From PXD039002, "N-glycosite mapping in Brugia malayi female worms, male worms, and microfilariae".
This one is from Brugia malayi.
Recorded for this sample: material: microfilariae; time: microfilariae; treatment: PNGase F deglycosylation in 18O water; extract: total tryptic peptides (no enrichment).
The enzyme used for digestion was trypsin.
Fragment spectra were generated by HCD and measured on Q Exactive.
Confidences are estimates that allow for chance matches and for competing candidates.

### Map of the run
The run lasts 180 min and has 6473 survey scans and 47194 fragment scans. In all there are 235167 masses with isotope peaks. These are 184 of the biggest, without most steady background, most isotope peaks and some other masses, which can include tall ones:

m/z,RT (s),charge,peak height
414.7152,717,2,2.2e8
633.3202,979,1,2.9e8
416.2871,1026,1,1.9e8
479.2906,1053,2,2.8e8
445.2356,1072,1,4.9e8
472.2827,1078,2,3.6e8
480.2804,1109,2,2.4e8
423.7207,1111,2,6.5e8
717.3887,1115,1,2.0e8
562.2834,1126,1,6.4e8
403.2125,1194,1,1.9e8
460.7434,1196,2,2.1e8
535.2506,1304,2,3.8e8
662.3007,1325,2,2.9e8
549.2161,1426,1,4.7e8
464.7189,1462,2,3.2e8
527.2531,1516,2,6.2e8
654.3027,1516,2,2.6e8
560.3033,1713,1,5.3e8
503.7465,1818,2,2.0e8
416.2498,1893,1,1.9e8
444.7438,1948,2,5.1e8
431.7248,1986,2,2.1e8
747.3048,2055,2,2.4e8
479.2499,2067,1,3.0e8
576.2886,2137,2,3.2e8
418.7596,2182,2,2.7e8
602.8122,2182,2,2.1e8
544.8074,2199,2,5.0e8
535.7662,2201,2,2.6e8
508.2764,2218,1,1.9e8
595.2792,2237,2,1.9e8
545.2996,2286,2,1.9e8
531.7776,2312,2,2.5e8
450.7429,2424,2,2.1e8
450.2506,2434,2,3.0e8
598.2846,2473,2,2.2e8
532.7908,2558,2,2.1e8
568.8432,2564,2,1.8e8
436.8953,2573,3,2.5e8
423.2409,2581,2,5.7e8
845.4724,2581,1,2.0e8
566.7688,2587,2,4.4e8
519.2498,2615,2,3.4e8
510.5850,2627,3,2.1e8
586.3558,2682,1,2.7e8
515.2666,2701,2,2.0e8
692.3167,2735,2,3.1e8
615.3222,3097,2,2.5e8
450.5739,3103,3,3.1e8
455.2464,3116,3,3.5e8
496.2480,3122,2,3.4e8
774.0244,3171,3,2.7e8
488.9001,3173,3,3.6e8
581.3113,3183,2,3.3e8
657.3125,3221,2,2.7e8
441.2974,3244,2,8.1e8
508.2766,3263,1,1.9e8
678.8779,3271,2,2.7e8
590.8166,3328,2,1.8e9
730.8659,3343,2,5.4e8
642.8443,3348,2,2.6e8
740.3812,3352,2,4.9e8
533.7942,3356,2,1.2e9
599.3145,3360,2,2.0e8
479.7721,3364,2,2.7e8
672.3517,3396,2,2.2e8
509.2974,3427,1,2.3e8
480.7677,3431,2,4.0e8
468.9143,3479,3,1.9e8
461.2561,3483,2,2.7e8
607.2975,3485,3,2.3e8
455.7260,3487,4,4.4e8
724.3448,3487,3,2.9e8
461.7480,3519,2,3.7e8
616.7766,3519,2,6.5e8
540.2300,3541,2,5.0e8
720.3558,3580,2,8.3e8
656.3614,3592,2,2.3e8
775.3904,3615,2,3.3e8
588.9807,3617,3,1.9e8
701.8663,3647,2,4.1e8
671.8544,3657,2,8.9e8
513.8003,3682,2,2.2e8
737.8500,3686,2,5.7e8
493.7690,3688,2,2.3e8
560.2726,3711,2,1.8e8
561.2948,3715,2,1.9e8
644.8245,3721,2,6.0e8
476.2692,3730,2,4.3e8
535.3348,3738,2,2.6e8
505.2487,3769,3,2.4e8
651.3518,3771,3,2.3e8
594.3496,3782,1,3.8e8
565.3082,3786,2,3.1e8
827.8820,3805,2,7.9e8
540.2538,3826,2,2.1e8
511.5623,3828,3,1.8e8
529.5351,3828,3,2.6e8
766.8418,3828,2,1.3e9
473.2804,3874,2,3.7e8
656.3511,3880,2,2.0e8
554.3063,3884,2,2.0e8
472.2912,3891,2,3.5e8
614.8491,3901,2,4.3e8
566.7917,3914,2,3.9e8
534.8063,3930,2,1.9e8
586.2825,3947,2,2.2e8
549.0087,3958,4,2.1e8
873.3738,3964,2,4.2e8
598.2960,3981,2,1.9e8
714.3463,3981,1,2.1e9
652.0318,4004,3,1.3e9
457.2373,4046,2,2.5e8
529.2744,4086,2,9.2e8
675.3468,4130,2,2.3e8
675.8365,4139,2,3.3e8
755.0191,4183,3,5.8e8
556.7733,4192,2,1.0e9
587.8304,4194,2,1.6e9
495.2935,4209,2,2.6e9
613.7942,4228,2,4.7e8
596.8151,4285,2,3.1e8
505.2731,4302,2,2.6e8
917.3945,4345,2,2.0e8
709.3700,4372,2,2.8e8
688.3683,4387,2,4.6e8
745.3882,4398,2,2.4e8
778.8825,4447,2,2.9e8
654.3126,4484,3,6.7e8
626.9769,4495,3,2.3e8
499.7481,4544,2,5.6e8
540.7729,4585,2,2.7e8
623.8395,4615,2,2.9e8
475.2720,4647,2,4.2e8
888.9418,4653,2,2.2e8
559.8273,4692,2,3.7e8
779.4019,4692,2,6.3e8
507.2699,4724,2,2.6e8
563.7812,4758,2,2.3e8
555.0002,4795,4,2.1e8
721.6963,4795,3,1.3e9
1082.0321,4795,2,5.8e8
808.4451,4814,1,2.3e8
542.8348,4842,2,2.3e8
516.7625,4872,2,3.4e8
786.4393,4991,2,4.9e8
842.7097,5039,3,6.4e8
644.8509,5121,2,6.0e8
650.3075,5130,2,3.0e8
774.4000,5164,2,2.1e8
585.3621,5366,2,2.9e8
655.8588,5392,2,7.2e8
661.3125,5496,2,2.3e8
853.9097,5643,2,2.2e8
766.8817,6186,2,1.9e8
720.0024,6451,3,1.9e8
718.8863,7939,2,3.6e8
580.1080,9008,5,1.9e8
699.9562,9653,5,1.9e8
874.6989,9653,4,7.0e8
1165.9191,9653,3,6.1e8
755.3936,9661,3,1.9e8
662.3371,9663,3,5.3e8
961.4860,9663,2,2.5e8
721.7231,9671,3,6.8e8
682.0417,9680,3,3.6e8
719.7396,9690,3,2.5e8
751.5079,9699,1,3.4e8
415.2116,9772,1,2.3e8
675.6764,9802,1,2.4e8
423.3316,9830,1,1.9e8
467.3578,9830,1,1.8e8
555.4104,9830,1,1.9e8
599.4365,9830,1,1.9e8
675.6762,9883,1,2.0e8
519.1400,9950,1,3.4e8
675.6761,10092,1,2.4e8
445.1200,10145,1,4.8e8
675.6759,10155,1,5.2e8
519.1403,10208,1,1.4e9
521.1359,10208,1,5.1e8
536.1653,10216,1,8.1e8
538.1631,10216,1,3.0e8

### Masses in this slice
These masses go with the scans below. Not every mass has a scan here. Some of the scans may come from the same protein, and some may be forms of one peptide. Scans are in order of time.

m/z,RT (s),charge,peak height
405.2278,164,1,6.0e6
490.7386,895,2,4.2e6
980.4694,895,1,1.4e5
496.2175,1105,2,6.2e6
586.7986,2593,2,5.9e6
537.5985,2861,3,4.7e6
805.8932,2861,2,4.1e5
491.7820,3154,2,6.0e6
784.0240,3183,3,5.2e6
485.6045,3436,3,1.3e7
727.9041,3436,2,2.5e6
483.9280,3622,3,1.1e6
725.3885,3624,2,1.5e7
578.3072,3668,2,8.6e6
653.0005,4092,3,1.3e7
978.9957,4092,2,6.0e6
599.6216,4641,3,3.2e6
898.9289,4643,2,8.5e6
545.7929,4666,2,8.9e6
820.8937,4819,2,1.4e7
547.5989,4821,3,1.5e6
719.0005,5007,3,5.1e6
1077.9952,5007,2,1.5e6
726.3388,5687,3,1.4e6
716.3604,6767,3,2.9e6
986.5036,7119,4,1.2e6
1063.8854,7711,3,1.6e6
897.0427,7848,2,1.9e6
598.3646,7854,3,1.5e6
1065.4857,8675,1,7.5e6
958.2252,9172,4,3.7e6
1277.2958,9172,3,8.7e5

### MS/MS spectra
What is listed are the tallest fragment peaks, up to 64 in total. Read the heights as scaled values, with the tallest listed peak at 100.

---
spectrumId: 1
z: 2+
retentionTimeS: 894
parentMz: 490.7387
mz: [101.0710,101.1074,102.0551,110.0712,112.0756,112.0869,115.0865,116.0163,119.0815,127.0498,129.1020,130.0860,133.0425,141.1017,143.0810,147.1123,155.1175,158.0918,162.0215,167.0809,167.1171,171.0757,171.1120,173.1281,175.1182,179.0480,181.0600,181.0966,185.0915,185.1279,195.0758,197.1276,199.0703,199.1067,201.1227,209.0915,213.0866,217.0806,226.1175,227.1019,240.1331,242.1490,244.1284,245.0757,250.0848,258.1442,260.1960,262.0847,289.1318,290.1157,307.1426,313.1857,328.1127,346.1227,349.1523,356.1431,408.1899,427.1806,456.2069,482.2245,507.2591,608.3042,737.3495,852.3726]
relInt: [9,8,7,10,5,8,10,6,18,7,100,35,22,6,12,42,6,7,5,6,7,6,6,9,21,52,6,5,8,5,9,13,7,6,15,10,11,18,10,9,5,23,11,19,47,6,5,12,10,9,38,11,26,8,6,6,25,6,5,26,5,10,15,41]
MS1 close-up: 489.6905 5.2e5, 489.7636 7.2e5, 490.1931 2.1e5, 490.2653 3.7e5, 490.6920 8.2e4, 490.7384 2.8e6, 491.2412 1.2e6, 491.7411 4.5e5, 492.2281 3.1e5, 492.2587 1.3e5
Best hit: KDETVTC[+57.0215]K
Certainty: firm
Source protein: Uncharacterized protein (Bma-dig-1, A0A4E9F4E4)
Matched peaks:
y1 147.1123
y2 307.1426
y3 408.1899
y4 507.2591
y5 608.3042
y6 737.3495
y7 852.3726
b2 244.1284
y1-H2O 129.1020
y1-NH3 130.0860
y2-H2O 289.1318
y2-NH3 290.1157
b2-H2O 226.1175
b2-NH3 227.1019
b3-NH3 356.1431
b4-H2O 456.2069
a1 101.1074
parent-NH3²⁺ 482.2245
DET-H2O internal 328.1127
DET internal 346.1227
immonium E 102.0551
immonium C(cam) 133.0425

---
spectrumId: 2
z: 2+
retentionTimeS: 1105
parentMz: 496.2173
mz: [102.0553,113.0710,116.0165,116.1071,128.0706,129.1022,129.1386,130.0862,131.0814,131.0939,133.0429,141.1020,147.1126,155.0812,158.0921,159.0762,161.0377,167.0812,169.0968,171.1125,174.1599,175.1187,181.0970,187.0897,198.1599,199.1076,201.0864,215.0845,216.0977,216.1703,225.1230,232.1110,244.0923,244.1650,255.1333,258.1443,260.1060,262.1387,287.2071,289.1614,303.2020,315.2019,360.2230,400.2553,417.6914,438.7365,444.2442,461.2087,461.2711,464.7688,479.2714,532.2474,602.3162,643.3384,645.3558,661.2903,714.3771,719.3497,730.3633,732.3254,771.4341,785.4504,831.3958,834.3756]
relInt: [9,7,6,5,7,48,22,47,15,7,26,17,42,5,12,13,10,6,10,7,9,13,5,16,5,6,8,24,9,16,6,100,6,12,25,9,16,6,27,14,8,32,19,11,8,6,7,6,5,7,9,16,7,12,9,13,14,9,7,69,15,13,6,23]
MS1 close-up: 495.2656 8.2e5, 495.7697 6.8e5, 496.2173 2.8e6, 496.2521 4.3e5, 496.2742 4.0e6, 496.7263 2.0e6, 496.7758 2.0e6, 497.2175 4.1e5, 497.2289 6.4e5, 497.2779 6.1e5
Best hit: C[+57.0215]VAENEGGR
Certainty: firm
Source protein: Uncharacterized protein (Bma-dig-1, A0A4E9F4E4)
Matched peaks:
y1 175.1187
y3 289.1614
y5 532.2474
y6 661.2903
y7 732.3254
y8 831.3958
b2 260.1060
y1-NH3 158.0921
a1 133.0429
a2 232.1110
EGG internal 244.0923
immonium E 102.0553

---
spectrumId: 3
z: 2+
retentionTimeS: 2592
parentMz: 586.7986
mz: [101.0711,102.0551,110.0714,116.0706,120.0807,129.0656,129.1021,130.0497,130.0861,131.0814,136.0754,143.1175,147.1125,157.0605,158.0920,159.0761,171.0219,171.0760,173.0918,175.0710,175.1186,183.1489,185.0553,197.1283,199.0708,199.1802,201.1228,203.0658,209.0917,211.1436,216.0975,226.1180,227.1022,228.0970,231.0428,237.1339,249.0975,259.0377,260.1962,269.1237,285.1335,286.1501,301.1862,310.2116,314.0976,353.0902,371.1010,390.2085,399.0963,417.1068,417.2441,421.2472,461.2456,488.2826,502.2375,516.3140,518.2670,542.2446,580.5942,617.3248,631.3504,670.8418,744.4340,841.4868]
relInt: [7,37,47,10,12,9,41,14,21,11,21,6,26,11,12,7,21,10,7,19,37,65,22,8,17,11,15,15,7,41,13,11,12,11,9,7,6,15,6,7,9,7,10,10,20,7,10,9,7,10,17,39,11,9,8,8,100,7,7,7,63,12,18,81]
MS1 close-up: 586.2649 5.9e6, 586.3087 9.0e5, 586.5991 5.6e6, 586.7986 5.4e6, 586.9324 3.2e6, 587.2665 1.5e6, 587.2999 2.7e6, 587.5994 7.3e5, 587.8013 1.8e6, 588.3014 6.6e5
Best hit: DSEPLIGASQR
Certainty: firm
Source protein: Uncharacterized protein (Bma-dig-1, A0A4E9F4E4)
Matched peaks:
y1 175.1186
y3 390.2085
y4 461.2456
y5 518.2670
y6 631.3504
y7 744.4340
y8 841.4868
y8²⁺ 421.2472
b2 203.0658
b5 542.2446
y1-NH3 158.0920
y2-NH3 286.1501
b2-H2O 185.0553
b3-H2O 314.0976
a2 175.0710
GAS internal 216.0975
immonium Q 101.0711
immonium E 102.0551

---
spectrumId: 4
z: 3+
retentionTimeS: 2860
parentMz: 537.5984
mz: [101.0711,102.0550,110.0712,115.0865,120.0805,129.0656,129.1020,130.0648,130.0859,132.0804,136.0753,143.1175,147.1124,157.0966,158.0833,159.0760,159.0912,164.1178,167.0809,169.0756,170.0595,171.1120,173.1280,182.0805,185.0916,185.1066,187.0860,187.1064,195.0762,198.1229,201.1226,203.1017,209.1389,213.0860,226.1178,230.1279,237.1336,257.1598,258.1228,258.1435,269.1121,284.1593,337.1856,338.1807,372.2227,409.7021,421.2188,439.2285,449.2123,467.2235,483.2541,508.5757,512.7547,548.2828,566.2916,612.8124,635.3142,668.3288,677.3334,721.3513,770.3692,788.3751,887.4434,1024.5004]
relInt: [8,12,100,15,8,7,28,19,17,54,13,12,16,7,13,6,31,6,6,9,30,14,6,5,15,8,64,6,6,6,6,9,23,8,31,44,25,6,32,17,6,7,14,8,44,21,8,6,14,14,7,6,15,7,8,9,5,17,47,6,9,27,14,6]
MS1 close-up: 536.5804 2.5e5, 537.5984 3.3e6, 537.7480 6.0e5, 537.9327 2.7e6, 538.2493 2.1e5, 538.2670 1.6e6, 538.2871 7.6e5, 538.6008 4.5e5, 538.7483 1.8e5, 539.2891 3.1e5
Best hit: AWETVHVSAEEPQK
Certainty: firm
Source protein: Uncharacterized protein (Bma-dig-1, A0A4E9F4E4)
Matched peaks:
y1 147.1124
y3 372.2227
y7 788.3751
y8 887.4434
y9 1024.5004
y9²⁺ 512.7547
y11²⁺ 612.8124
y12²⁺ 677.3334
y13²⁺ 770.3692
b2 258.1228
y1-H2O 129.1020
y1-NH3 130.0859
y2-H2O 257.1598
y2-NH3 258.1435
y4-H2O 483.2541
y12-H2O²⁺ 668.3288
a2 230.1279
SA internal 159.0760
TV-CO internal 173.1280
VS internal 187.1064
PQ-CO internal 198.1229
TV internal 201.1226
VH-CO internal 209.1389
PQ internal 226.1178
VH internal 237.1336
TVH internal 338.1807
ETVH internal 467.2235
immonium Q 101.0711
immonium E 102.0550
immonium H 110.0712
immonium W 159.0912

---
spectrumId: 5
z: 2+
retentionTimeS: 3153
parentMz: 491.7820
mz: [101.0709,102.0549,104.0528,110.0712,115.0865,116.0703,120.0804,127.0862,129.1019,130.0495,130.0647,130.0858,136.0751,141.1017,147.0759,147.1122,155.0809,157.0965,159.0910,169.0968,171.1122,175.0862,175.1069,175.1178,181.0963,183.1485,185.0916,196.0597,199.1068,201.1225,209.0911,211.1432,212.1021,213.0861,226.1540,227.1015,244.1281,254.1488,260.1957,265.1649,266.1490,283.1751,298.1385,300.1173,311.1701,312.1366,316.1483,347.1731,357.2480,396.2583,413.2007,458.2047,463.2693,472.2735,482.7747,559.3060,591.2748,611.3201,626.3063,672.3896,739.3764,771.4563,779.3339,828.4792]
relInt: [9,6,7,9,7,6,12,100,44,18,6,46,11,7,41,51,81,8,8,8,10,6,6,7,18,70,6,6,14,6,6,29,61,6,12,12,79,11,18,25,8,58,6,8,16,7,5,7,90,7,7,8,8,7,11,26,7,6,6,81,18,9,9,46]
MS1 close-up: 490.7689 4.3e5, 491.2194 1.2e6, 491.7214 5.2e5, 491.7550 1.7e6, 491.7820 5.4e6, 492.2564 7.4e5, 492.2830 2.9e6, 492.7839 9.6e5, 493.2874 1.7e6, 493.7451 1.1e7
Best hit: GPGVLSDPIK
Certainty: firm
Source protein: Uncharacterized protein (Bma-dig-1, A0A4E9F4E4)
Matched peaks:
y1 147.1122
y2 260.1957
y3 357.2480
y4 472.2735
y5 559.3060
y6 672.3896
y7 771.4563
y8 828.4792
y9²⁺ 463.2693
b2 155.0809
b3 212.1021
b4 311.1701
b7 626.3063
y1-H2O 129.1019
y1-NH3 130.0858
a2 127.0862
a4 283.1751
parent-H2O²⁺ 482.7747
GV internal 157.0965
PI-CO internal 183.1485
DP-CO internal 185.0916
LS internal 201.1225
PI internal 211.1432
DP internal 213.0861
PGV internal 254.1488
LSD-H2O internal 298.1385
SDP internal 300.1173
LSD internal 316.1483
LSDP internal 413.2007

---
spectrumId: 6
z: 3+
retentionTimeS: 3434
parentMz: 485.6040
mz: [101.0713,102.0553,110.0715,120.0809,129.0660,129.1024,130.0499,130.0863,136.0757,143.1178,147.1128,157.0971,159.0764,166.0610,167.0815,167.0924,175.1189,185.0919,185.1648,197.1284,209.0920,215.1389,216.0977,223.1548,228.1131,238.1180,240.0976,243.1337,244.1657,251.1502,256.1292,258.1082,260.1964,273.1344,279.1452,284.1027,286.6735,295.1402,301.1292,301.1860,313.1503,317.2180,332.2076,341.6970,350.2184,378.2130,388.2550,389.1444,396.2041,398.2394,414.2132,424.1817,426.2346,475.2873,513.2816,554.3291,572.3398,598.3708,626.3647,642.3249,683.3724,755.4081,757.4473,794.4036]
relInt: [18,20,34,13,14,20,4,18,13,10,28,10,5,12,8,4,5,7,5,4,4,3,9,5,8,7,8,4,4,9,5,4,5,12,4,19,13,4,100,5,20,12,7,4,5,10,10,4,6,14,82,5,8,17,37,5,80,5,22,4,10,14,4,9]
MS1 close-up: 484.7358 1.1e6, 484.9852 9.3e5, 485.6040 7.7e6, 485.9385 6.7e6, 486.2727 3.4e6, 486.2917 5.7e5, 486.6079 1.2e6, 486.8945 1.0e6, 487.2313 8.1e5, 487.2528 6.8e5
Best hit: YHLVIEQPSAGIK
Certainty: firm
Source protein: Uncharacterized protein (Bma-dig-1, A0A4E9F4E4)
Matched peaks:
y1 147.1128
y2 260.1964
y3 317.2180
y4 388.2550
y5 475.2873
y6 572.3398
y6²⁺ 286.6735
b2 301.1292
b3 414.2132
b4 513.2816
b5 626.3647
b6 755.4081
y1-H2O 129.1024
y1-NH3 130.0863
y6-H2O 554.3291
y7-NH3 683.3724
y7-H2O²⁺ 341.6970
b3-H2O 396.2041
a2 273.1344
a5 598.3708
AG internal 129.0660
PS-CO internal 157.0971
SA internal 159.0764
PS-H2O internal 167.0815
PS internal 185.0919
IE-CO internal 215.1389
SAG internal 216.0977
HL-CO internal 223.1548
PSA-H2O internal 238.1180
EQ-H2O internal 240.0976
IE internal 243.1337
HL internal 251.1502
PSA internal 256.1292
EQ internal 258.1082
QPS-H2O internal 295.1402
QPS internal 313.1503
HLV internal 350.2184
PSAGI internal 426.2346
immonium Q 101.0713
immonium E 102.0553
immonium H 110.0715
immonium Y 136.0757

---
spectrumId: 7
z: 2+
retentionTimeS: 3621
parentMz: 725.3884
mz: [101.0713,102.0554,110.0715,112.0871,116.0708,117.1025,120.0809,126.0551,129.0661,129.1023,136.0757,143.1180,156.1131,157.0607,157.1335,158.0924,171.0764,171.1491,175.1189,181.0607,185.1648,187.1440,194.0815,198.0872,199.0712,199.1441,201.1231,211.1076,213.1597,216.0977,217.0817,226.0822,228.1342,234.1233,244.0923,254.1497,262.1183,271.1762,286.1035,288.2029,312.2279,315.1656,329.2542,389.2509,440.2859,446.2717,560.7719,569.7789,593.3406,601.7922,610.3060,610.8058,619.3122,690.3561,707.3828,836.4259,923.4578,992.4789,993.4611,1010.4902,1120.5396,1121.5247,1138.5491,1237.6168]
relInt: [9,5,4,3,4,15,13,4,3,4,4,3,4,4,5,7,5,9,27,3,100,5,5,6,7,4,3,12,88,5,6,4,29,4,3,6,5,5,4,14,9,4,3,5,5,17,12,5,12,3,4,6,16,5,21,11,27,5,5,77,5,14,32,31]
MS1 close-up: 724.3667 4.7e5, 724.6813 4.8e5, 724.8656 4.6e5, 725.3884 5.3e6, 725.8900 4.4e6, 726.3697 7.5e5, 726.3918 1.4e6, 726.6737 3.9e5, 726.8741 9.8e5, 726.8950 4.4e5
Best hit: IVVQSSENFGTLR
Certainty: firm
Source protein: Uncharacterized protein (Bma-dig-1, A0A4E9F4E4)
Matched peaks:
y1 175.1189
y2 288.2029
y3 389.2509
y4 446.2717
y5 593.3406
y6 707.3828
y7 836.4259
y8 923.4578
y9 1010.4902
y10 1138.5491
y10²⁺ 569.7789
y11 1237.6168
y11²⁺ 619.3122
b2 213.1597
b3 312.2279
b4 440.2859
y1-NH3 158.0924
y2-NH3 271.1762
y6-NH3 690.3561
y9-H2O 992.4789
y9-NH3 993.4611
y10-H2O 1120.5396
y10-NH3 1121.5247
y10-H2O²⁺ 560.7719
y11-H2O²⁺ 610.3060
a2 185.1648
VV-CO internal 171.1491
QS-H2O internal 198.0872
SE-H2O internal 199.0712
VV internal 199.1441
QS internal 216.0977
SE internal 217.0817
EN-H2O internal 226.0822
VQ internal 228.1342
NF-CO internal 234.1233
EN internal 244.0923
NF internal 262.1183
VQS internal 315.1656
immonium Q 101.0713
immonium E 102.0554
immonium R-NH3 112.0871
immonium F 120.0809
y11-H2O²⁺+i 610.8058

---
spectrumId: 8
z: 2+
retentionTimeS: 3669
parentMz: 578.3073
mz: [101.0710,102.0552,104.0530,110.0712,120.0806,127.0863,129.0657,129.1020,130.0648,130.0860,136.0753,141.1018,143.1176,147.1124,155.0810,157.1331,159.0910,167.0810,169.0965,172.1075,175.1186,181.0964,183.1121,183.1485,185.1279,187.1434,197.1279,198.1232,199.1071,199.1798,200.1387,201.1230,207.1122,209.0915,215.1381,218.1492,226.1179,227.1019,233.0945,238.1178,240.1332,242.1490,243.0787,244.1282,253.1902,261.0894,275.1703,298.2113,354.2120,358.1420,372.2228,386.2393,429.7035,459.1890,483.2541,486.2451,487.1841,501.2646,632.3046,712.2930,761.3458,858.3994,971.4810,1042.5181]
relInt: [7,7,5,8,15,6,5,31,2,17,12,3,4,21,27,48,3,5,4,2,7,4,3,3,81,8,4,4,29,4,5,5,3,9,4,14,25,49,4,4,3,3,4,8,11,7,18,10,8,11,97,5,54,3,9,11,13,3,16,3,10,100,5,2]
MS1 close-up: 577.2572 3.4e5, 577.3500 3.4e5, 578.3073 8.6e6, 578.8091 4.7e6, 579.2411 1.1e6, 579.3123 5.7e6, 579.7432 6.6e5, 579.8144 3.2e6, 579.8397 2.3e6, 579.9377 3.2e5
Best hit: IAIPEMEPGAK
Certainty: firm
Source protein: Uncharacterized protein (Bma-dig-1, A0A4E9F4E4)
Matched peaks:
y1 147.1124
y2 218.1492
y3 275.1703
y4 372.2228
y5 501.2646
y6 632.3046
y7 761.3458
y8 858.3994
y8²⁺ 429.7035
y9 971.4810
y9²⁺ 486.2451
y10 1042.5181
b2 185.1279
b3 298.2113
y1-H2O 129.1020
y1-NH3 130.0860
y2-H2O 200.1387
y2-NH3 201.1230
y4-H2O 354.2120
y5-H2O 483.2541
a2 157.1331
GA-CO internal 101.0710
PG-CO internal 127.0863
GA internal 129.0657
PG internal 155.0810
PE-CO internal 199.1071
PE-H2O internal 209.0915
PGA internal 226.1179
PE internal 227.1019
EM-CO internal 233.0945
EM-H2O internal 243.0787
EM internal 261.0894
PEM internal 358.1420
PEME internal 487.1841
immonium E 102.0552
immonium M 104.0530

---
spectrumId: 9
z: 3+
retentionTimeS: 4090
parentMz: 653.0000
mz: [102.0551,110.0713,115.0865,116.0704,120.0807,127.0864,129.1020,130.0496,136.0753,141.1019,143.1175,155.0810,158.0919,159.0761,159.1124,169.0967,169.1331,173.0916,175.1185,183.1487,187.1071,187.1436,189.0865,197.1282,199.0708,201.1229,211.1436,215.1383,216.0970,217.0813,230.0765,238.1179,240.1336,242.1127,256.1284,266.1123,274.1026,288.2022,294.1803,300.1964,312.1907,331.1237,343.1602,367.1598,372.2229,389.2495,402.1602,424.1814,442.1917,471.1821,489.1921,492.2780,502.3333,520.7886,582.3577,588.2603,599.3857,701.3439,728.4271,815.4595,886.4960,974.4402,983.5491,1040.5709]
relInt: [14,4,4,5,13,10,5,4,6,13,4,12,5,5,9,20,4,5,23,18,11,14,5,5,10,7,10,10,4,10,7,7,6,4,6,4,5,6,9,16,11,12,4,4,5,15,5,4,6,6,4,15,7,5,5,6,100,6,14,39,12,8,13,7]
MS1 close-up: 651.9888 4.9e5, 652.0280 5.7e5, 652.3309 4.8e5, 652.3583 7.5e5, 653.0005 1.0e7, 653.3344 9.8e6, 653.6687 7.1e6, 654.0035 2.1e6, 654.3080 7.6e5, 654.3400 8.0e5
Best hit: VSATNDLSEGPASEPITIR
Certainty: firm
Source protein: Uncharacterized protein (Bma-dig-1, A0A4E9F4E4)
Matched peaks:
y1 175.1185
y2 288.2022
y3 389.2495
y4 502.3333
y5 599.3857
y5²⁺ 300.1964
y6 728.4271
y7 815.4595
y8 886.4960
y9 983.5491
y9²⁺ 492.2780
y10 1040.5709
y10²⁺ 520.7886
b2 187.1071
b6 588.2603
b7 701.3439
b10 974.4402
y1-NH3 158.0919
y3-NH3 372.2229
y5-NH3 582.3577
b2-H2O 169.0967
b3-H2O 240.1336
a2 159.1124
GP-CO internal 127.0864
GP internal 155.0810
SA internal 159.0761
AT internal 173.0916
PI-CO internal 183.1487
IT-CO internal 187.1436
SE-CO internal 189.0865
IT-H2O internal 197.1282
SE-H2O internal 199.0708
LS internal 201.1229
PI internal 211.1436
IT internal 215.1383
TN internal 216.0970
SE internal 217.0813
ND internal 230.0765
PAS-H2O internal 238.1179
PAS internal 256.1284
SEG internal 274.1026
PIT-H2O internal 294.1803
PIT internal 312.1907
TND internal 331.1237
NDL internal 343.1602
ATND internal 402.1602
immonium E 102.0551

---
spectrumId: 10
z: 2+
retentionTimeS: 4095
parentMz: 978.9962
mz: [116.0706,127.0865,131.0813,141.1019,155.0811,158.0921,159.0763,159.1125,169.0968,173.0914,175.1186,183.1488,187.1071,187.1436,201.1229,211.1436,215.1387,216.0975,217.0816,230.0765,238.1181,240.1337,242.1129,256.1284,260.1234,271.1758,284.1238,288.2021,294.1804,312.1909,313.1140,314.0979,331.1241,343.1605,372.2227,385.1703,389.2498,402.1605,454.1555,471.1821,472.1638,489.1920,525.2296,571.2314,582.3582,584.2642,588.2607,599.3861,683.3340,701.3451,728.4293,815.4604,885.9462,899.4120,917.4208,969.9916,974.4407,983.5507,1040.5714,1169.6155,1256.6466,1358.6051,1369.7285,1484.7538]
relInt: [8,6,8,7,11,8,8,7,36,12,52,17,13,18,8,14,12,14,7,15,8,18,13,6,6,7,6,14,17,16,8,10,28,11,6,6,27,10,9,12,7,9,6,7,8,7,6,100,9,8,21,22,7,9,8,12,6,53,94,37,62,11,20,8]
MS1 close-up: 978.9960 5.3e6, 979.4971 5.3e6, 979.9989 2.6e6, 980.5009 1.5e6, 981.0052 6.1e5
The same neutral mass as scan 9, in a different charge state and at about the same time. Recurring here: scan 9's y1, y2, y3, y5, y6, y7, y9 and y10.
Best hit: VSATNDLSEGPASEPITIR
Certainty: firm
Source protein: Uncharacterized protein (Bma-dig-1, A0A4E9F4E4)
Matched peaks:
y1 175.1186
y2 288.2021
y3 389.2498
y5 599.3861
y6 728.4293
y7 815.4604
y9 983.5507
y10 1040.5714
y11 1169.6155
y12 1256.6466
y13 1369.7285
y14 1484.7538
y17²⁺ 885.9462
b2 187.1071
b6 588.2607
b7 701.3451
b9 917.4208
b10 974.4407
b14 1358.6051
y1-NH3 158.0921
y2-NH3 271.1758
y3-NH3 372.2227
y5-NH3 582.3582
b2-H2O 169.0968
b3-H2O 240.1337
b6-NH3 571.2314
b7-H2O 683.3340
b9-H2O 899.4120
a2 159.1125
parent-H2O²⁺ 969.9916
GP-CO internal 127.0865
SA-CO internal 131.0813
GP internal 155.0811
SA internal 159.0763
AT internal 173.0914
PI-CO internal 183.1488
IT-CO internal 187.1436
LS internal 201.1229
PI internal 211.1436
IT internal 215.1387
TN internal 216.0975
SE internal 217.0816
ND internal 230.0765
PAS-H2O internal 238.1181
SAT-H2O internal 242.1129
PAS internal 256.1284
SAT internal 260.1234
EGP internal 284.1238
PIT-H2O internal 294.1804
PIT internal 312.1909
TND-H2O internal 313.1140
TND internal 331.1241
NDL internal 343.1605
PASE internal 385.1703
ATND internal 402.1605

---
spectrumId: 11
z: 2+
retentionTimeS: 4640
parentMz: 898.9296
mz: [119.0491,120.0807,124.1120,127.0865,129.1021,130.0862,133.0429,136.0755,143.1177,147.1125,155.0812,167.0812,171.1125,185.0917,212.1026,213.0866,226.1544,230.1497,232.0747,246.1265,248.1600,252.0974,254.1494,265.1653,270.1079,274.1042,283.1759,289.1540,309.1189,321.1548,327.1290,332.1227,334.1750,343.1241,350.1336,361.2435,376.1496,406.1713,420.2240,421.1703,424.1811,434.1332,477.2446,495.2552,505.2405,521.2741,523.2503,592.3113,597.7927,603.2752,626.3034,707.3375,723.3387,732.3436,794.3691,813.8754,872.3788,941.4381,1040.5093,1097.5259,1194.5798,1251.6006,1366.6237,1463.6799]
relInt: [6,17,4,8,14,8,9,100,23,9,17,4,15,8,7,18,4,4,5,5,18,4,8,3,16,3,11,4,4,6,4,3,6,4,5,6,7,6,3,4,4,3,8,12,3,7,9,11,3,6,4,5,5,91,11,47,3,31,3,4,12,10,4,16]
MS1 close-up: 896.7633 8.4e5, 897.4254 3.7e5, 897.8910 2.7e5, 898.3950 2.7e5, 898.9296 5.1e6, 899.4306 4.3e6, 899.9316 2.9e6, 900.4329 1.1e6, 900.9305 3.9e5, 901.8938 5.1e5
Best hit: AVYPDGPGVFSDAC[+57.0215]ITK
Certainty: firm
Source protein: Uncharacterized protein (Bma-dig-1, A0A4E9F4E4)
Matched peaks:
y1 147.1125
y2 248.1600
y3 361.2435
y4 521.2741
y5 592.3113
y6 707.3375
y7 794.3691
y8 941.4381
y9 1040.5093
y10 1097.5259
y11 1194.5798
y11²⁺ 597.7927
y12 1251.6006
y12²⁺ 626.3034
y13 1366.6237
y14 1463.6799
y14²⁺ 732.3436
y15²⁺ 813.8754
b2 171.1125
b3 334.1750
b6 603.2752
y1-H2O 129.1021
y1-NH3 130.0862
y2-H2O 230.1497
y14-H2O²⁺ 723.3387
a2 143.1177
GP-CO internal 127.0865
GP internal 155.0812
PD-CO internal 185.0917
GPG internal 212.1026
PD internal 213.0866
AC[+57.0215] internal 232.0747
PGV internal 254.1494
PDG internal 270.1079
SDA internal 274.1042
DGPG internal 327.1290
FSD-H2O internal 332.1227
FSD internal 350.1336
YPD internal 376.1496
FSDA internal 421.1703
PDGPG internal 424.1811
SDAC[+57.0215] internal 434.1332
PDGPGV internal 523.2503
immonium F 120.0807
immonium C(cam) 133.0429
immonium Y 136.0755

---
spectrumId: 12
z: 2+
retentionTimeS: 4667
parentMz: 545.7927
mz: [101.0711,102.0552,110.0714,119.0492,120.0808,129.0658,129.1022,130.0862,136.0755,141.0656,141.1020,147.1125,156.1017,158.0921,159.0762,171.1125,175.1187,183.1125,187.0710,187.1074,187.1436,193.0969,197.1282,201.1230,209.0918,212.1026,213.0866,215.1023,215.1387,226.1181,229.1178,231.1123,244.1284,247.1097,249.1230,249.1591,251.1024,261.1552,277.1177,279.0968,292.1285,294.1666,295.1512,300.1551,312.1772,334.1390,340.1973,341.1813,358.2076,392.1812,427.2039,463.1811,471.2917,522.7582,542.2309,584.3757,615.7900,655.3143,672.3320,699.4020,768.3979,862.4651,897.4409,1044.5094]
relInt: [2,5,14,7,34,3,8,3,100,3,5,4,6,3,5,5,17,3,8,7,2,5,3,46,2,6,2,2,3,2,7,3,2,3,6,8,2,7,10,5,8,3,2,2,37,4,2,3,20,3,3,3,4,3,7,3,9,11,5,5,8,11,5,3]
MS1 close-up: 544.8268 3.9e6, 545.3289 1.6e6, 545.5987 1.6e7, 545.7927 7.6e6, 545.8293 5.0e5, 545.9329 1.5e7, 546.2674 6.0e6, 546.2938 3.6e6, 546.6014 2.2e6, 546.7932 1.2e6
Best hit: DIYDILPNK
Certainty: firm
Source protein: Uncharacterized protein (Bma-dig-1, A0A4E9F4E4)
Matched peaks:
y1 147.1125
y2 261.1552
y3 358.2076
y4 471.2917
y5 584.3757
y6 699.4020
y7 862.4651
b2 229.1178
b3 392.1812
y1-H2O 129.1022
y1-NH3 130.0862
y2-NH3 244.1284
y3-H2O 340.1973
y3-NH3 341.1813
a2 201.1230
PN internal 212.1026
YD-CO internal 251.1024
YD internal 279.0968
immonium Y 136.0755

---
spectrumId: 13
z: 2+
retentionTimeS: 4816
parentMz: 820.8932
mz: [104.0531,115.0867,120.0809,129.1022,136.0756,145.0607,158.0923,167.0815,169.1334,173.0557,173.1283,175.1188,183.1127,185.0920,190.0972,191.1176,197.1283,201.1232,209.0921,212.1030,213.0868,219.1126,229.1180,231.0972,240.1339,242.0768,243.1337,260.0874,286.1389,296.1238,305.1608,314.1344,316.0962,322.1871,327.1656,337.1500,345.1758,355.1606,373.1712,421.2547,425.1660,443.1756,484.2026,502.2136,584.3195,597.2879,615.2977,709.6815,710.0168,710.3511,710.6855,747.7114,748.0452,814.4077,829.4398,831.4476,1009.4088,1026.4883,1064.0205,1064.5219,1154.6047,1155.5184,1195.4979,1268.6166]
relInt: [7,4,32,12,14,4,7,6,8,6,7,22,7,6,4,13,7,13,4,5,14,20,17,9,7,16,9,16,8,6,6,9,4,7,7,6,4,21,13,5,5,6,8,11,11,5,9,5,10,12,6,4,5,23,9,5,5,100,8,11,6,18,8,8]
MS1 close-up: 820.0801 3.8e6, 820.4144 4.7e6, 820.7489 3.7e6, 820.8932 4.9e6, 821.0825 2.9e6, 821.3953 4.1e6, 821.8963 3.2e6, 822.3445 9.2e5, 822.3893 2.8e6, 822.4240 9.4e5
Best hit: IDGSLEPDTEYVFR
Certainty: firm
Source protein: Uncharacterized protein (Bma-dig-1, A0A4E9F4E4)
Matched peaks:
y1 175.1188
y2 322.1871
y3 421.2547
y4 584.3195
y6 814.4077
y8 1026.4883
y10 1268.6166
b2 229.1180
b3 286.1389
b4 373.1712
b6 615.2977
y1-NH3 158.0923
y2-NH3 305.1608
b4-H2O 355.1606
b6-H2O 597.2879
a2 201.1232
a4 345.1758
GS internal 145.0607
DG internal 173.0557
PD-CO internal 185.0920
PD internal 213.0868
TE internal 231.0972
DGS-H2O internal 242.0768
LE internal 243.1337
DGS internal 260.0874
PDT-H2O internal 296.1238
PDT internal 314.1344
EPDT internal 443.1756
immonium F 120.0809
immonium Y 136.0756

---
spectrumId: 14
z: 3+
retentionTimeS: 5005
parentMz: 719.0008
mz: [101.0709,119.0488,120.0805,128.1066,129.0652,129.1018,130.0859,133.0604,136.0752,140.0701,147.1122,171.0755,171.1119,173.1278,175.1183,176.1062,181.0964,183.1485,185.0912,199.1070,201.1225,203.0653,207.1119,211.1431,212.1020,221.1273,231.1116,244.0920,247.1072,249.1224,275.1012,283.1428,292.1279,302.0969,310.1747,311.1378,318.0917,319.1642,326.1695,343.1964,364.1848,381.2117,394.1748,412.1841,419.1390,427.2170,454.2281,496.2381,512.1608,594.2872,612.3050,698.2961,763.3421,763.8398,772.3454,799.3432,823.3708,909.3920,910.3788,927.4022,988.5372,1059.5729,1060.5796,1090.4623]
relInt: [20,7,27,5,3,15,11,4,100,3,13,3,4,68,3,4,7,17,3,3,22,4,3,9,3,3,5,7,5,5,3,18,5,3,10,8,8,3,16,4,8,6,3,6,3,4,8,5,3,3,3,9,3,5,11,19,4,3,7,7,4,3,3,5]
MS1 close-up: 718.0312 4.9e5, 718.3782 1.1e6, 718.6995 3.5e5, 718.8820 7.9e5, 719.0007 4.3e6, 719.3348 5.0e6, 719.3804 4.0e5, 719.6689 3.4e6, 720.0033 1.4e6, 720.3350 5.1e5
Best hit: TVYFTPLDQYQTSDDAYK
Certainty: firm
Source protein: Uncharacterized protein (Bma-dig-1, A0A4E9F4E4)
Matched peaks:
y1 147.1122
y2 310.1747
y3 381.2117
y4 496.2381
y6 698.2961
y7 799.3432
y8 927.4022
y9 1090.4623
y13²⁺ 772.3454
b2 201.1225
b3 364.1848
b5 612.3050
y1-H2O 129.1018
y1-NH3 130.0859
y8-H2O 909.3920
y8-NH3 910.3788
y13-H2O²⁺ 763.3421
y13-NH3²⁺ 763.8398
b5-H2O 594.2872
a2 173.1278
TP-CO internal 171.1119
TP-H2O internal 181.0964
PL-CO internal 183.1485
TP internal 199.1070
SD internal 203.0653
PL internal 211.1431
FT-CO internal 221.1273
FT-H2O internal 231.1116
DQ internal 244.0920
FT internal 249.1224
YF-CO internal 283.1428
QY internal 292.1279
DDA internal 302.0969
YF internal 311.1378
SDD internal 318.0917
PLD internal 326.1695
YFT-H2O internal 394.1748
YFT internal 412.1841
TSDD internal 419.1390
TPLD internal 427.2170
PLDQ internal 454.2281
immonium Q 101.0709
immonium F 120.0805
immonium Y 136.0752

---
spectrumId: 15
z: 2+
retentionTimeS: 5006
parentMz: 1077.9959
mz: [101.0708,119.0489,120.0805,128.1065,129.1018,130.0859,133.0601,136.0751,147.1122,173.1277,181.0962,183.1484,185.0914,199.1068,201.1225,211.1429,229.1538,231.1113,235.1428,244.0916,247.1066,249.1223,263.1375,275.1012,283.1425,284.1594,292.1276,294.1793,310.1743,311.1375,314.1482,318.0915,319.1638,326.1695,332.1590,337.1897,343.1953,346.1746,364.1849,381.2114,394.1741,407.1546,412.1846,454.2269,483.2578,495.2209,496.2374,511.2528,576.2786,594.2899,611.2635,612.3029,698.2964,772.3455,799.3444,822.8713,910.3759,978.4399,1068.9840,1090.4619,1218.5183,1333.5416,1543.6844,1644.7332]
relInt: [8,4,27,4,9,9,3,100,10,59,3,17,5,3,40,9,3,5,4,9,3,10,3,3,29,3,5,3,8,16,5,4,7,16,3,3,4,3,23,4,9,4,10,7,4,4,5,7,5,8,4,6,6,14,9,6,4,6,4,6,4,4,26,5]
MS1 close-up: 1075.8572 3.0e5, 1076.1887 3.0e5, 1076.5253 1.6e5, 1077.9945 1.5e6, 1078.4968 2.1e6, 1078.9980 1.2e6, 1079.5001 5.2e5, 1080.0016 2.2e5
The same neutral mass as scan 14, at another charge and at about the same time. Recurring here: that scan's y1, y2, y3, y4, y6, y7, y9 and y13²⁺.
Best hit: TVYFTPLDQYQTSDDAYK
Certainty: firm
Source protein: Uncharacterized protein (Bma-dig-1, A0A4E9F4E4)
Matched peaks:
y1 147.1122
y2 310.1743
y3 381.2114
y4 496.2374
y5 611.2635
y6 698.2964
y7 799.3444
y9 1090.4619
y10 1218.5183
y11 1333.5416
y13 1543.6844
y13²⁺ 772.3455
y14 1644.7332
y14²⁺ 822.8713
b2 201.1225
b3 364.1849
b4 511.2528
b5 612.3029
y1-H2O 129.1018
y1-NH3 130.0859
y8-NH3 910.3759
b3-H2O 346.1746
b5-H2O 594.2899
a2 173.1277
a4 483.2578
parent-H2O²⁺ 1068.9840
TP-H2O internal 181.0962
PL-CO internal 183.1484
TP internal 199.1068
PL internal 211.1429
FT-H2O internal 231.1113
VY-CO internal 235.1428
DQ internal 244.0916
FT internal 249.1223
VY internal 263.1375
YF-CO internal 283.1425
QY internal 292.1276
YF internal 311.1375
SDD internal 318.0915
PLD internal 326.1695
YFT-H2O internal 394.1741
DQY internal 407.1546
YFT internal 412.1846
PLDQ internal 454.2269
immonium Q 101.0708
immonium F 120.0805
immonium Y 136.0751

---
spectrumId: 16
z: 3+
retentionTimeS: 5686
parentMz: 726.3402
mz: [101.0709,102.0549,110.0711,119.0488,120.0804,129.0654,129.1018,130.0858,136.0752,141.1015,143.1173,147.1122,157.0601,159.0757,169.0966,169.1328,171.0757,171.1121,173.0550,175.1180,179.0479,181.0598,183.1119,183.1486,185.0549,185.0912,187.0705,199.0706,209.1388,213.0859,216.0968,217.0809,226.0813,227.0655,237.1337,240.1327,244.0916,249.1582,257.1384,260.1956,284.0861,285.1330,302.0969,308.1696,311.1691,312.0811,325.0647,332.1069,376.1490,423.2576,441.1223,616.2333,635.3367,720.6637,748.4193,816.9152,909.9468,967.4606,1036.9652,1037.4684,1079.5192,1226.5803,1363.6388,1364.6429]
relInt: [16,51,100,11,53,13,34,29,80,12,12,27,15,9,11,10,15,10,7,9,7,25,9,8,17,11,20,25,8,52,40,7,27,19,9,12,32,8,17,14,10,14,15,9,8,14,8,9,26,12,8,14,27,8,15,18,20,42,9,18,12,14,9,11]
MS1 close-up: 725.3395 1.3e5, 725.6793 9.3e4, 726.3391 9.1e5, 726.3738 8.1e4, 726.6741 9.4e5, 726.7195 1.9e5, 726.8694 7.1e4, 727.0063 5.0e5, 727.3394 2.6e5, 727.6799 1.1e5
Best hit: NEDGEVAVHFTDDLPDYLK
Certainty: firm
Source protein: Uncharacterized protein (Bma-dig-1, A0A4E9F4E4)
Matched peaks:
y1 147.1122
y2 260.1956
y3 423.2576
y5 635.3367
y6 748.4193
y9 1079.5192
y10 1226.5803
y11 1363.6388
y14²⁺ 816.9152
y16²⁺ 909.9468
y17²⁺ 967.4606
b2 244.0916
y1-H2O 129.1018
y1-NH3 130.0858
b2-H2O 226.0813
b2-NH3 227.0655
a2 216.0968
parent-NH3³⁺ 720.6637
VA-CO internal 143.1173
GE-CO internal 159.0757
VA internal 171.1121
DG internal 173.0550
PD-CO internal 185.0912
GE internal 187.0705
TD-H2O internal 199.0706
VH-CO internal 209.1388
PD internal 213.0859
TD internal 217.0809
VH internal 237.1337
HF-CO internal 257.1384
EDG-H2O internal 284.0861
HF internal 285.1330
EDG internal 302.0969
AVH internal 308.1696
TDD internal 332.1069
PDY internal 376.1490
immonium E 102.0549
immonium H 110.0711
immonium F 120.0804
immonium Y 136.0752
y11+i 1364.6429

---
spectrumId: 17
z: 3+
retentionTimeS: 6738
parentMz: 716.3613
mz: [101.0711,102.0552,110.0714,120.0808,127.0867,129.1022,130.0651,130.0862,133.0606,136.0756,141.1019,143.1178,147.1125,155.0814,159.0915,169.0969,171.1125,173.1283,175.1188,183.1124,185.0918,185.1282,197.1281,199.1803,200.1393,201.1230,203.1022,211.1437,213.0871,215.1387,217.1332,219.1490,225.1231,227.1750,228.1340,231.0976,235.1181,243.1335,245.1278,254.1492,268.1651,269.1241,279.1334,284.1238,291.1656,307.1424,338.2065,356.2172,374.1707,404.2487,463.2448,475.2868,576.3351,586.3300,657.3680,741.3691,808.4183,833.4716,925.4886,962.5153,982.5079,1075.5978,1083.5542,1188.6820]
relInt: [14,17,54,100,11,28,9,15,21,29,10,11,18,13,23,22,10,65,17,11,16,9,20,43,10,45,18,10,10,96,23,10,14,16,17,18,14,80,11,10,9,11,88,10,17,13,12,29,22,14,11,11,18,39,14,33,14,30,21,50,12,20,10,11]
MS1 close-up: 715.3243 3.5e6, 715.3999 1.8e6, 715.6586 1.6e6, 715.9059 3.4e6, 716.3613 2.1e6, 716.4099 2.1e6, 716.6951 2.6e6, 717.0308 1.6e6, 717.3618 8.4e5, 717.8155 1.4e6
Best hit: TETPFEIFVTGPGNAPSNIR
Certainty: good
Source protein: Uncharacterized protein (Bma-dig-1, A0A4E9F4E4)
Matched peaks:
y1 175.1188
y5 586.3300
y6 657.3680
y9 925.4886
y9²⁺ 463.2448
y10 982.5079
y11 1083.5542
b2 231.0976
b2-H2O 213.0871
a2 203.1022
immonium E 102.0552
immonium F 120.0808
Another precursor seems to contribute: ELLIESAVTALGSK, charge 2, m/z 715.91; its peaks: y1 147.1125, b2 243.1335, y3 291.1656, b3 356.2172, y4 404.2487, y5 475.2868, y6 576.3351, y9 833.4716, y10 962.5153, y11 1075.5978, y12 1188.6820

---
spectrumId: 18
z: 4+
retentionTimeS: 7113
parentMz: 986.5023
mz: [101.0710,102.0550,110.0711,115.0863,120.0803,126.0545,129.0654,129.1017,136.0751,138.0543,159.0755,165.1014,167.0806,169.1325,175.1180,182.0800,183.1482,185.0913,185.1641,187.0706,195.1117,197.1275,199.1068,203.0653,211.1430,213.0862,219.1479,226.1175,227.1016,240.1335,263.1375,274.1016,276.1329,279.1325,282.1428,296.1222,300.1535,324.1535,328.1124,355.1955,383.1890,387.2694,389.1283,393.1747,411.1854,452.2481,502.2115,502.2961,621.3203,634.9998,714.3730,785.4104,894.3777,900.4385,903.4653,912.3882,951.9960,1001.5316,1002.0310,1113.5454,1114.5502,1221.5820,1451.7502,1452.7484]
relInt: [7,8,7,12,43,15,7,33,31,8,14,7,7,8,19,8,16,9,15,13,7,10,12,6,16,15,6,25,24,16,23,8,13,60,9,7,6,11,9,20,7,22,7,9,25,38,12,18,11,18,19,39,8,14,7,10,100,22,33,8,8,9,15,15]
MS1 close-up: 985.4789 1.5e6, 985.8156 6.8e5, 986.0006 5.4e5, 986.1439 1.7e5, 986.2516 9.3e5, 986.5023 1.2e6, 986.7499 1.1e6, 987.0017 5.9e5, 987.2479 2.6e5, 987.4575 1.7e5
Best hit: GEIDSPPSEPIVFQTGDGIVPPEKPQINVDAPDDVIR with an M+2 precursor
Certainty: good
Source protein: Uncharacterized protein (Bma-dig-1, A0A4E9F4E4)
Matched peaks:
y1 175.1180
y3 387.2694
y4 502.2961
y6 714.3730
y7 785.4104
y8 900.4385
y10 1113.5454
y13 1451.7502
y16²⁺ 903.4653
y17²⁺ 951.9960
y17³⁺ 634.9998
y18²⁺ 1001.5316
b2 187.0706
b3 300.1535
b5 502.2115
b9 912.3882
b12 1221.5820
b3-H2O 282.1428
b9-H2O 894.3777
a2 159.0755
TGD internal 274.1016
PPE internal 324.1535
PDD internal 328.1124
PEK internal 355.1955
VDAP internal 383.1890
PPSE internal 411.1854
PPEK internal 452.2481
PPSEPI internal 621.3203
immonium Q 101.0710
immonium E 102.0550
immonium F 120.0803
y18²⁺+i 1002.0310
y10+i 1114.5502
y13+i 1452.7484

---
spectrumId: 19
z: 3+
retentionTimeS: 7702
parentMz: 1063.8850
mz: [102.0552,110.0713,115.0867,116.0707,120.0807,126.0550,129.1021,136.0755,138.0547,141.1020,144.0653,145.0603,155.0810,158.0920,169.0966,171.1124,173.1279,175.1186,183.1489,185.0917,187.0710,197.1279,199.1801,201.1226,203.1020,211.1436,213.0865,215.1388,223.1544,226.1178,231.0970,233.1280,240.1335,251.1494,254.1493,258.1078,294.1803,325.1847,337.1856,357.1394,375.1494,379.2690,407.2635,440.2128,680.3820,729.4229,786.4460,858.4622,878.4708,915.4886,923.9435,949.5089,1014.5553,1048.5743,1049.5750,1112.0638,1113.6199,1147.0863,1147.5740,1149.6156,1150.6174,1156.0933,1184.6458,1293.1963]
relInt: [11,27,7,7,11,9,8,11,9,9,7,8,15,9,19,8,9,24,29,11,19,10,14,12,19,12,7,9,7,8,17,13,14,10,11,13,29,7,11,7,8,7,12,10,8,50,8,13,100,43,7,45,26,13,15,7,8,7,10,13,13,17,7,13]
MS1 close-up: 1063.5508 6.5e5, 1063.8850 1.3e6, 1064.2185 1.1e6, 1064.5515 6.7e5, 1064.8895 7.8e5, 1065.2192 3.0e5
Best hit: TESGETPPVIHLEPIDN[+0.9840]PLTVAPYGSISVR
Certainty: tentative
Close rivals: TESGETPPVIHLEPIDNPLTVAPYGSISVR with an M+1 precursor [speculative]
Source protein: Uncharacterized protein (Bma-dig-1, A0A4E9F4E4), if the peptide is right
Matched peaks for the leading candidate:
y1 175.1186
y8 878.4708
y9 949.5089
y10 1048.5743
y11 1149.6156
y13²⁺ 680.3820
y24²⁺ 1293.1963
b2 231.0970
b4 375.1494
y1-NH3 158.0920
b2-H2O 213.0865
b4-H2O 357.1394
b21-H2O²⁺ 1112.0638
b22-H2O²⁺ 1147.5740
a2 203.1020
PPV internal 294.1803
PPVI internal 407.2635
immonium E 102.0552
immonium H 110.0713
immonium Y 136.0755
y10+i 1049.5750
y11+i 1150.6174

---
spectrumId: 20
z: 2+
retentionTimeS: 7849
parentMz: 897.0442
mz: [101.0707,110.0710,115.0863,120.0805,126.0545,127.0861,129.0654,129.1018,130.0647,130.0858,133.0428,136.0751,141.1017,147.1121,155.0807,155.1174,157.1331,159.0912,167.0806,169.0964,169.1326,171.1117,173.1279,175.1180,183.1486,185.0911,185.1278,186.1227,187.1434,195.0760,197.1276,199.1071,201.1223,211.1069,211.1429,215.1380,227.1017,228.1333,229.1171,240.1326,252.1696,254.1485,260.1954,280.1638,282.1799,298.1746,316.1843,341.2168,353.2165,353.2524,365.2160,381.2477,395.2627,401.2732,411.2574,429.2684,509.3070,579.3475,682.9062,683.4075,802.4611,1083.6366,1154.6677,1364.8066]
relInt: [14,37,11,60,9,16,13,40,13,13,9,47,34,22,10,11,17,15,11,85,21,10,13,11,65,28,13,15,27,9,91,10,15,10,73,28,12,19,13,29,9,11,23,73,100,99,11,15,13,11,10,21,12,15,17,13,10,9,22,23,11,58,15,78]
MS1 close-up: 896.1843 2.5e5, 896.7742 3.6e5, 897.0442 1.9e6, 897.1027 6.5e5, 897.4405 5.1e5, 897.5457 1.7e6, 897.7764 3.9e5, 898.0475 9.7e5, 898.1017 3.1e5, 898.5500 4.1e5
Best hit: ITTLPLAPAIVQLSDIK
Certainty: firm
Source protein: Uncharacterized protein (Bma-dig-1, A0A4E9F4E4)
Matched peaks:
y1 147.1121
y2 260.1954
y7 802.4611
y10 1083.6366
y11 1154.6677
y13 1364.8066
y13²⁺ 682.9062
b2 215.1380
b3 316.1843
b4 429.2684
y1-H2O 129.1018
y1-NH3 130.0858
b2-H2O 197.1276
b3-H2O 298.1746
b4-H2O 411.2574
a2 187.1434
a4 401.2732
APA internal 240.1326
PLA internal 282.1799
IVQ internal 341.2168
LAPA internal 353.2165
PAIV internal 381.2477
LPLA internal 395.2627
PAIVQ internal 509.3070
immonium Q 101.0707
y13²⁺+i 683.4075

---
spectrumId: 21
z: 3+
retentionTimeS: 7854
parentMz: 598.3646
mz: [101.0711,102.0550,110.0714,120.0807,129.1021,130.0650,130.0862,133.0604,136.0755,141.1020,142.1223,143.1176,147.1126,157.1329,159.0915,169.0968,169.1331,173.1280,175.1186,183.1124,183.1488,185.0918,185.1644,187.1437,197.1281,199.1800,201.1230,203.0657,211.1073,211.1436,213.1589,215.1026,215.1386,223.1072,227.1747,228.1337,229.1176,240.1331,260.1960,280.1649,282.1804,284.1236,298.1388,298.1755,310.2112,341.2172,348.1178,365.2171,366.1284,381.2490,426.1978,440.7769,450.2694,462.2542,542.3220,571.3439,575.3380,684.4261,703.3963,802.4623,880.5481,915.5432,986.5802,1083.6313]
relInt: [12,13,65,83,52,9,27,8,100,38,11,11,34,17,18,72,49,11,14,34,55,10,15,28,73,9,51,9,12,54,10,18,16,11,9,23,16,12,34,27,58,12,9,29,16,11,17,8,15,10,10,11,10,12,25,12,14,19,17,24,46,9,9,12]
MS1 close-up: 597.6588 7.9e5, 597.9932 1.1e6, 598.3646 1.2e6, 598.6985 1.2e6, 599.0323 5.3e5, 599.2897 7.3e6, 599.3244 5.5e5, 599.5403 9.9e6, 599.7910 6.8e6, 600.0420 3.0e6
Same neutral mass as scan 20, in a different charge state and at about the same time. The peaks in common include scan 20's b2, y1, y2, y7 and y10.
Best hit: ITTLPLAPAIVQLSDIK
Certainty: firm
Source protein: Uncharacterized protein (Bma-dig-1, A0A4E9F4E4)
Matched peaks:
y1 147.1126
y2 260.1960
y4 462.2542
y5 575.3380
y6 703.3963
y7 802.4623
y8 915.5432
y9 986.5802
y10 1083.6313
y10²⁺ 542.3220
b2 215.1386
y1-H2O 129.1021
y1-NH3 130.0862
b2-H2O 197.1281
b3-H2O 298.1755
a2 187.1437
APA internal 240.1331
PLA internal 282.1804
IVQ internal 341.2172
PAIV internal 381.2490
PLAPA internal 450.2694
immonium Q 101.0711

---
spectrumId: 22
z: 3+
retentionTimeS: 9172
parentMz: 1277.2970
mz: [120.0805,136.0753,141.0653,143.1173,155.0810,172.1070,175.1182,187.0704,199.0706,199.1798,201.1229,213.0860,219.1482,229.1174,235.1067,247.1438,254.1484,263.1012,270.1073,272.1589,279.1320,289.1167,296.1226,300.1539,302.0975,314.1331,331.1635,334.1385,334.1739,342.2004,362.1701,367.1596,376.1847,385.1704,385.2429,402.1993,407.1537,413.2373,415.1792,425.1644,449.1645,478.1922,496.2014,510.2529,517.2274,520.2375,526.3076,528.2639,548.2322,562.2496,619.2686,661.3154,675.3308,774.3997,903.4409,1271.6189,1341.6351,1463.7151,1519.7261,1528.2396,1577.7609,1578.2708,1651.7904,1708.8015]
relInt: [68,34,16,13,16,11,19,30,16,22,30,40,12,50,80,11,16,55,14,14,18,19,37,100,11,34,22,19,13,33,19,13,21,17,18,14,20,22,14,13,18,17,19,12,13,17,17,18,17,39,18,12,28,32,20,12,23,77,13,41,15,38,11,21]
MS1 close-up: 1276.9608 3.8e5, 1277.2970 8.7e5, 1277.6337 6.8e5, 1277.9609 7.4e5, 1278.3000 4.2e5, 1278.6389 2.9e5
Best hit: ADLIDFVEPDTAYAVVLQAVNQDGPGPYSEQHTIR with an M+1 precursor
Certainty: good
Source protein: Uncharacterized protein (Bma-dig-1, A0A4E9F4E4)
Matched peaks:
y1 175.1182
y4 526.3076
y27²⁺ 1463.7151
y28²⁺ 1528.2396
y29²⁺ 1577.7609
y31²⁺ 1708.8015
b2 187.0704
b3 300.1539
b4 413.2373
b5 528.2639
b6 675.3308
b7 774.3997
b8 903.4409
y28-NH3²⁺ 1519.7261
b5-H2O 510.2529
a3 272.1589
a4 385.2429
DGP internal 270.1073
PDT-H2O internal 296.1226
PDT internal 314.1331
YAV internal 334.1739
DLI internal 342.2004
DFV internal 362.1701
IDF internal 376.1847
PDTA internal 385.1704
PDTAY internal 548.2322
PDTAYA internal 619.2686
immonium F 120.0805
immonium Y 136.0753
y29²⁺+i 1578.2708

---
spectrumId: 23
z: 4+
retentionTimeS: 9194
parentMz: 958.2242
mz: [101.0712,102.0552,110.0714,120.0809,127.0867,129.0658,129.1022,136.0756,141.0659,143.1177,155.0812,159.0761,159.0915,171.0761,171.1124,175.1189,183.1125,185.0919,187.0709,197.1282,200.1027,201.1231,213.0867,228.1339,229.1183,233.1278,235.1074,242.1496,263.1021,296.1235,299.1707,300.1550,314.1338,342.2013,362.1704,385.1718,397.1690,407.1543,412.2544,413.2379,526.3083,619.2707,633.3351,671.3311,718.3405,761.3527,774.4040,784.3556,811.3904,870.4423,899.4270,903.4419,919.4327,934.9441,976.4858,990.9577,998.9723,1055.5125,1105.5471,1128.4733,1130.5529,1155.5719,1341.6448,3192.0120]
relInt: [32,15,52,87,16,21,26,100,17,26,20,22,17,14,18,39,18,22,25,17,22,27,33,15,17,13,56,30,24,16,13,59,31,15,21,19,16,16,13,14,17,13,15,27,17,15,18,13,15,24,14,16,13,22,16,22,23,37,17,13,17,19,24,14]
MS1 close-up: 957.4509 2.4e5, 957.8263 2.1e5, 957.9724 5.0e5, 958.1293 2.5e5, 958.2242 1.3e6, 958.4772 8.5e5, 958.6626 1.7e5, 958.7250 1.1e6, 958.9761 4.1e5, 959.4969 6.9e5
Best hit: ADLIDFVEPDTAYAVVLQAVNQDGPGPYSEQHTIR with an M+1 precursor
Certainty: good
Source protein: Uncharacterized protein (Bma-dig-1, A0A4E9F4E4)
Matched peaks:
y1 175.1189
y4 526.3083
y7 870.4423
y9 1130.5529
y12 1341.6448
y12²⁺ 671.3311
y16²⁺ 899.4270
y17²⁺ 934.9441
y18²⁺ 998.9723
y19²⁺ 1055.5125
b2 187.0709
b3 300.1550
b4 413.2379
b7 774.4040
b8 903.4419
y14-NH3²⁺ 784.3556
a2 159.0761
GP-CO internal 127.0867
AV-CO internal 143.1177
GP internal 155.0812
AV internal 171.1124
PD-CO internal 185.0919
QA internal 200.1027
DL-CO internal 201.1231
PD internal 213.0867
DL internal 229.1183
AY internal 235.1074
LQ internal 242.1496
DF internal 263.1021
PDT-H2O internal 296.1235
QAV internal 299.1707
PDT internal 314.1338
DLI internal 342.2013
DFV internal 362.1704
PDTA internal 385.1718
VLQA internal 412.2544
PDTAYA internal 619.2707
immonium Q 101.0712
immonium E 102.0552
immonium H 110.0714
immonium F 120.0809
immonium Y 136.0756

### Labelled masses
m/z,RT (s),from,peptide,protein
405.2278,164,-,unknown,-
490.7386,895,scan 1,KDETVTC[+57.0215]K,Bma-dig-1
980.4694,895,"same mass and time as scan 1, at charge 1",KDETVTC[+57.0215]K,Bma-dig-1
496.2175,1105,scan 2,C[+57.0215]VAENEGGR,Bma-dig-1
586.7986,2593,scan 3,DSEPLIGASQR,Bma-dig-1
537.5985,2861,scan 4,AWETVHVSAEEPQK,Bma-dig-1
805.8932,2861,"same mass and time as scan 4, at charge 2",AWETVHVSAEEPQK,Bma-dig-1
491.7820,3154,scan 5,GPGVLSDPIK,Bma-dig-1
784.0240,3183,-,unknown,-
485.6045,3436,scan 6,YHLVIEQPSAGIK,Bma-dig-1
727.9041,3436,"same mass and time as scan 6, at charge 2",YHLVIEQPSAGIK,Bma-dig-1
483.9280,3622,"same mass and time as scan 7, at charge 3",IVVQSSENFGTLR,Bma-dig-1
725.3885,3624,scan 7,IVVQSSENFGTLR,Bma-dig-1
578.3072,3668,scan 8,IAIPEMEPGAK,Bma-dig-1
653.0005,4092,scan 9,VSATNDLSEGPASEPITIR,Bma-dig-1
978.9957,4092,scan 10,VSATNDLSEGPASEPITIR,Bma-dig-1
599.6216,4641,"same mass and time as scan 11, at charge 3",AVYPDGPGVFSDAC[+57.0215]ITK,Bma-dig-1
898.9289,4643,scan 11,AVYPDGPGVFSDAC[+57.0215]ITK,Bma-dig-1
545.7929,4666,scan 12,DIYDILPNK,Bma-dig-1
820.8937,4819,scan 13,IDGSLEPDTEYVFR,Bma-dig-1
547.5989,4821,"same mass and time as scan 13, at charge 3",IDGSLEPDTEYVFR,Bma-dig-1
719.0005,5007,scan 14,TVYFTPLDQYQTSDDAYK,Bma-dig-1
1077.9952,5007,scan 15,TVYFTPLDQYQTSDDAYK,Bma-dig-1
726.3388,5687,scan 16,NEDGEVAVHFTDDLPDYLK,Bma-dig-1
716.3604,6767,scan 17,TETPFEIFVTGPGNAPSNIR,Bma-dig-1
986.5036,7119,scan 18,GEIDSPPSEPIVFQTGDGIVPPEKPQINVDAPDDVIR with an M+2 precursor,Bma-dig-1
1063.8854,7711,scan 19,TESGETPPVIHLEPIDN[+0.9840]PLTVAPYGSISVR (uncertain),"Bma-dig-1, if the peptide is right"
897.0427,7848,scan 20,ITTLPLAPAIVQLSDIK,Bma-dig-1
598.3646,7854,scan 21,ITTLPLAPAIVQLSDIK,Bma-dig-1
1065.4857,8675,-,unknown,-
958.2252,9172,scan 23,ADLIDFVEPDTAYAVVLQAVNQDGPGPYSEQHTIR with an M+1 precursor,Bma-dig-1
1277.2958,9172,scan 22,ADLIDFVEPDTAYAVVLQAVNQDGPGPYSEQHTIR with an M+1 precursor,Bma-dig-1

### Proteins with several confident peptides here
- Scans 1, 2, 3, 4, 5, 6, 7, 8, 9, 10, 11, 12, 13, 14, 15, 16, 17, 18, 20, 21, 22 and 23: 18 peptides of Uncharacterized protein (Bma-dig-1, A0A4E9F4E4). These scans cover residues 1129-1146, 1151-1163, 1167-1175, 1181-1199, 1264-1271, 1340-1353, 1376-1402, 1482-1518, 1568-1596, 1655-1700, 1779-1792, 1795-1811, 1931-1949 and 1983-2006 of its 6469 residues. Scan 19 may belong here too.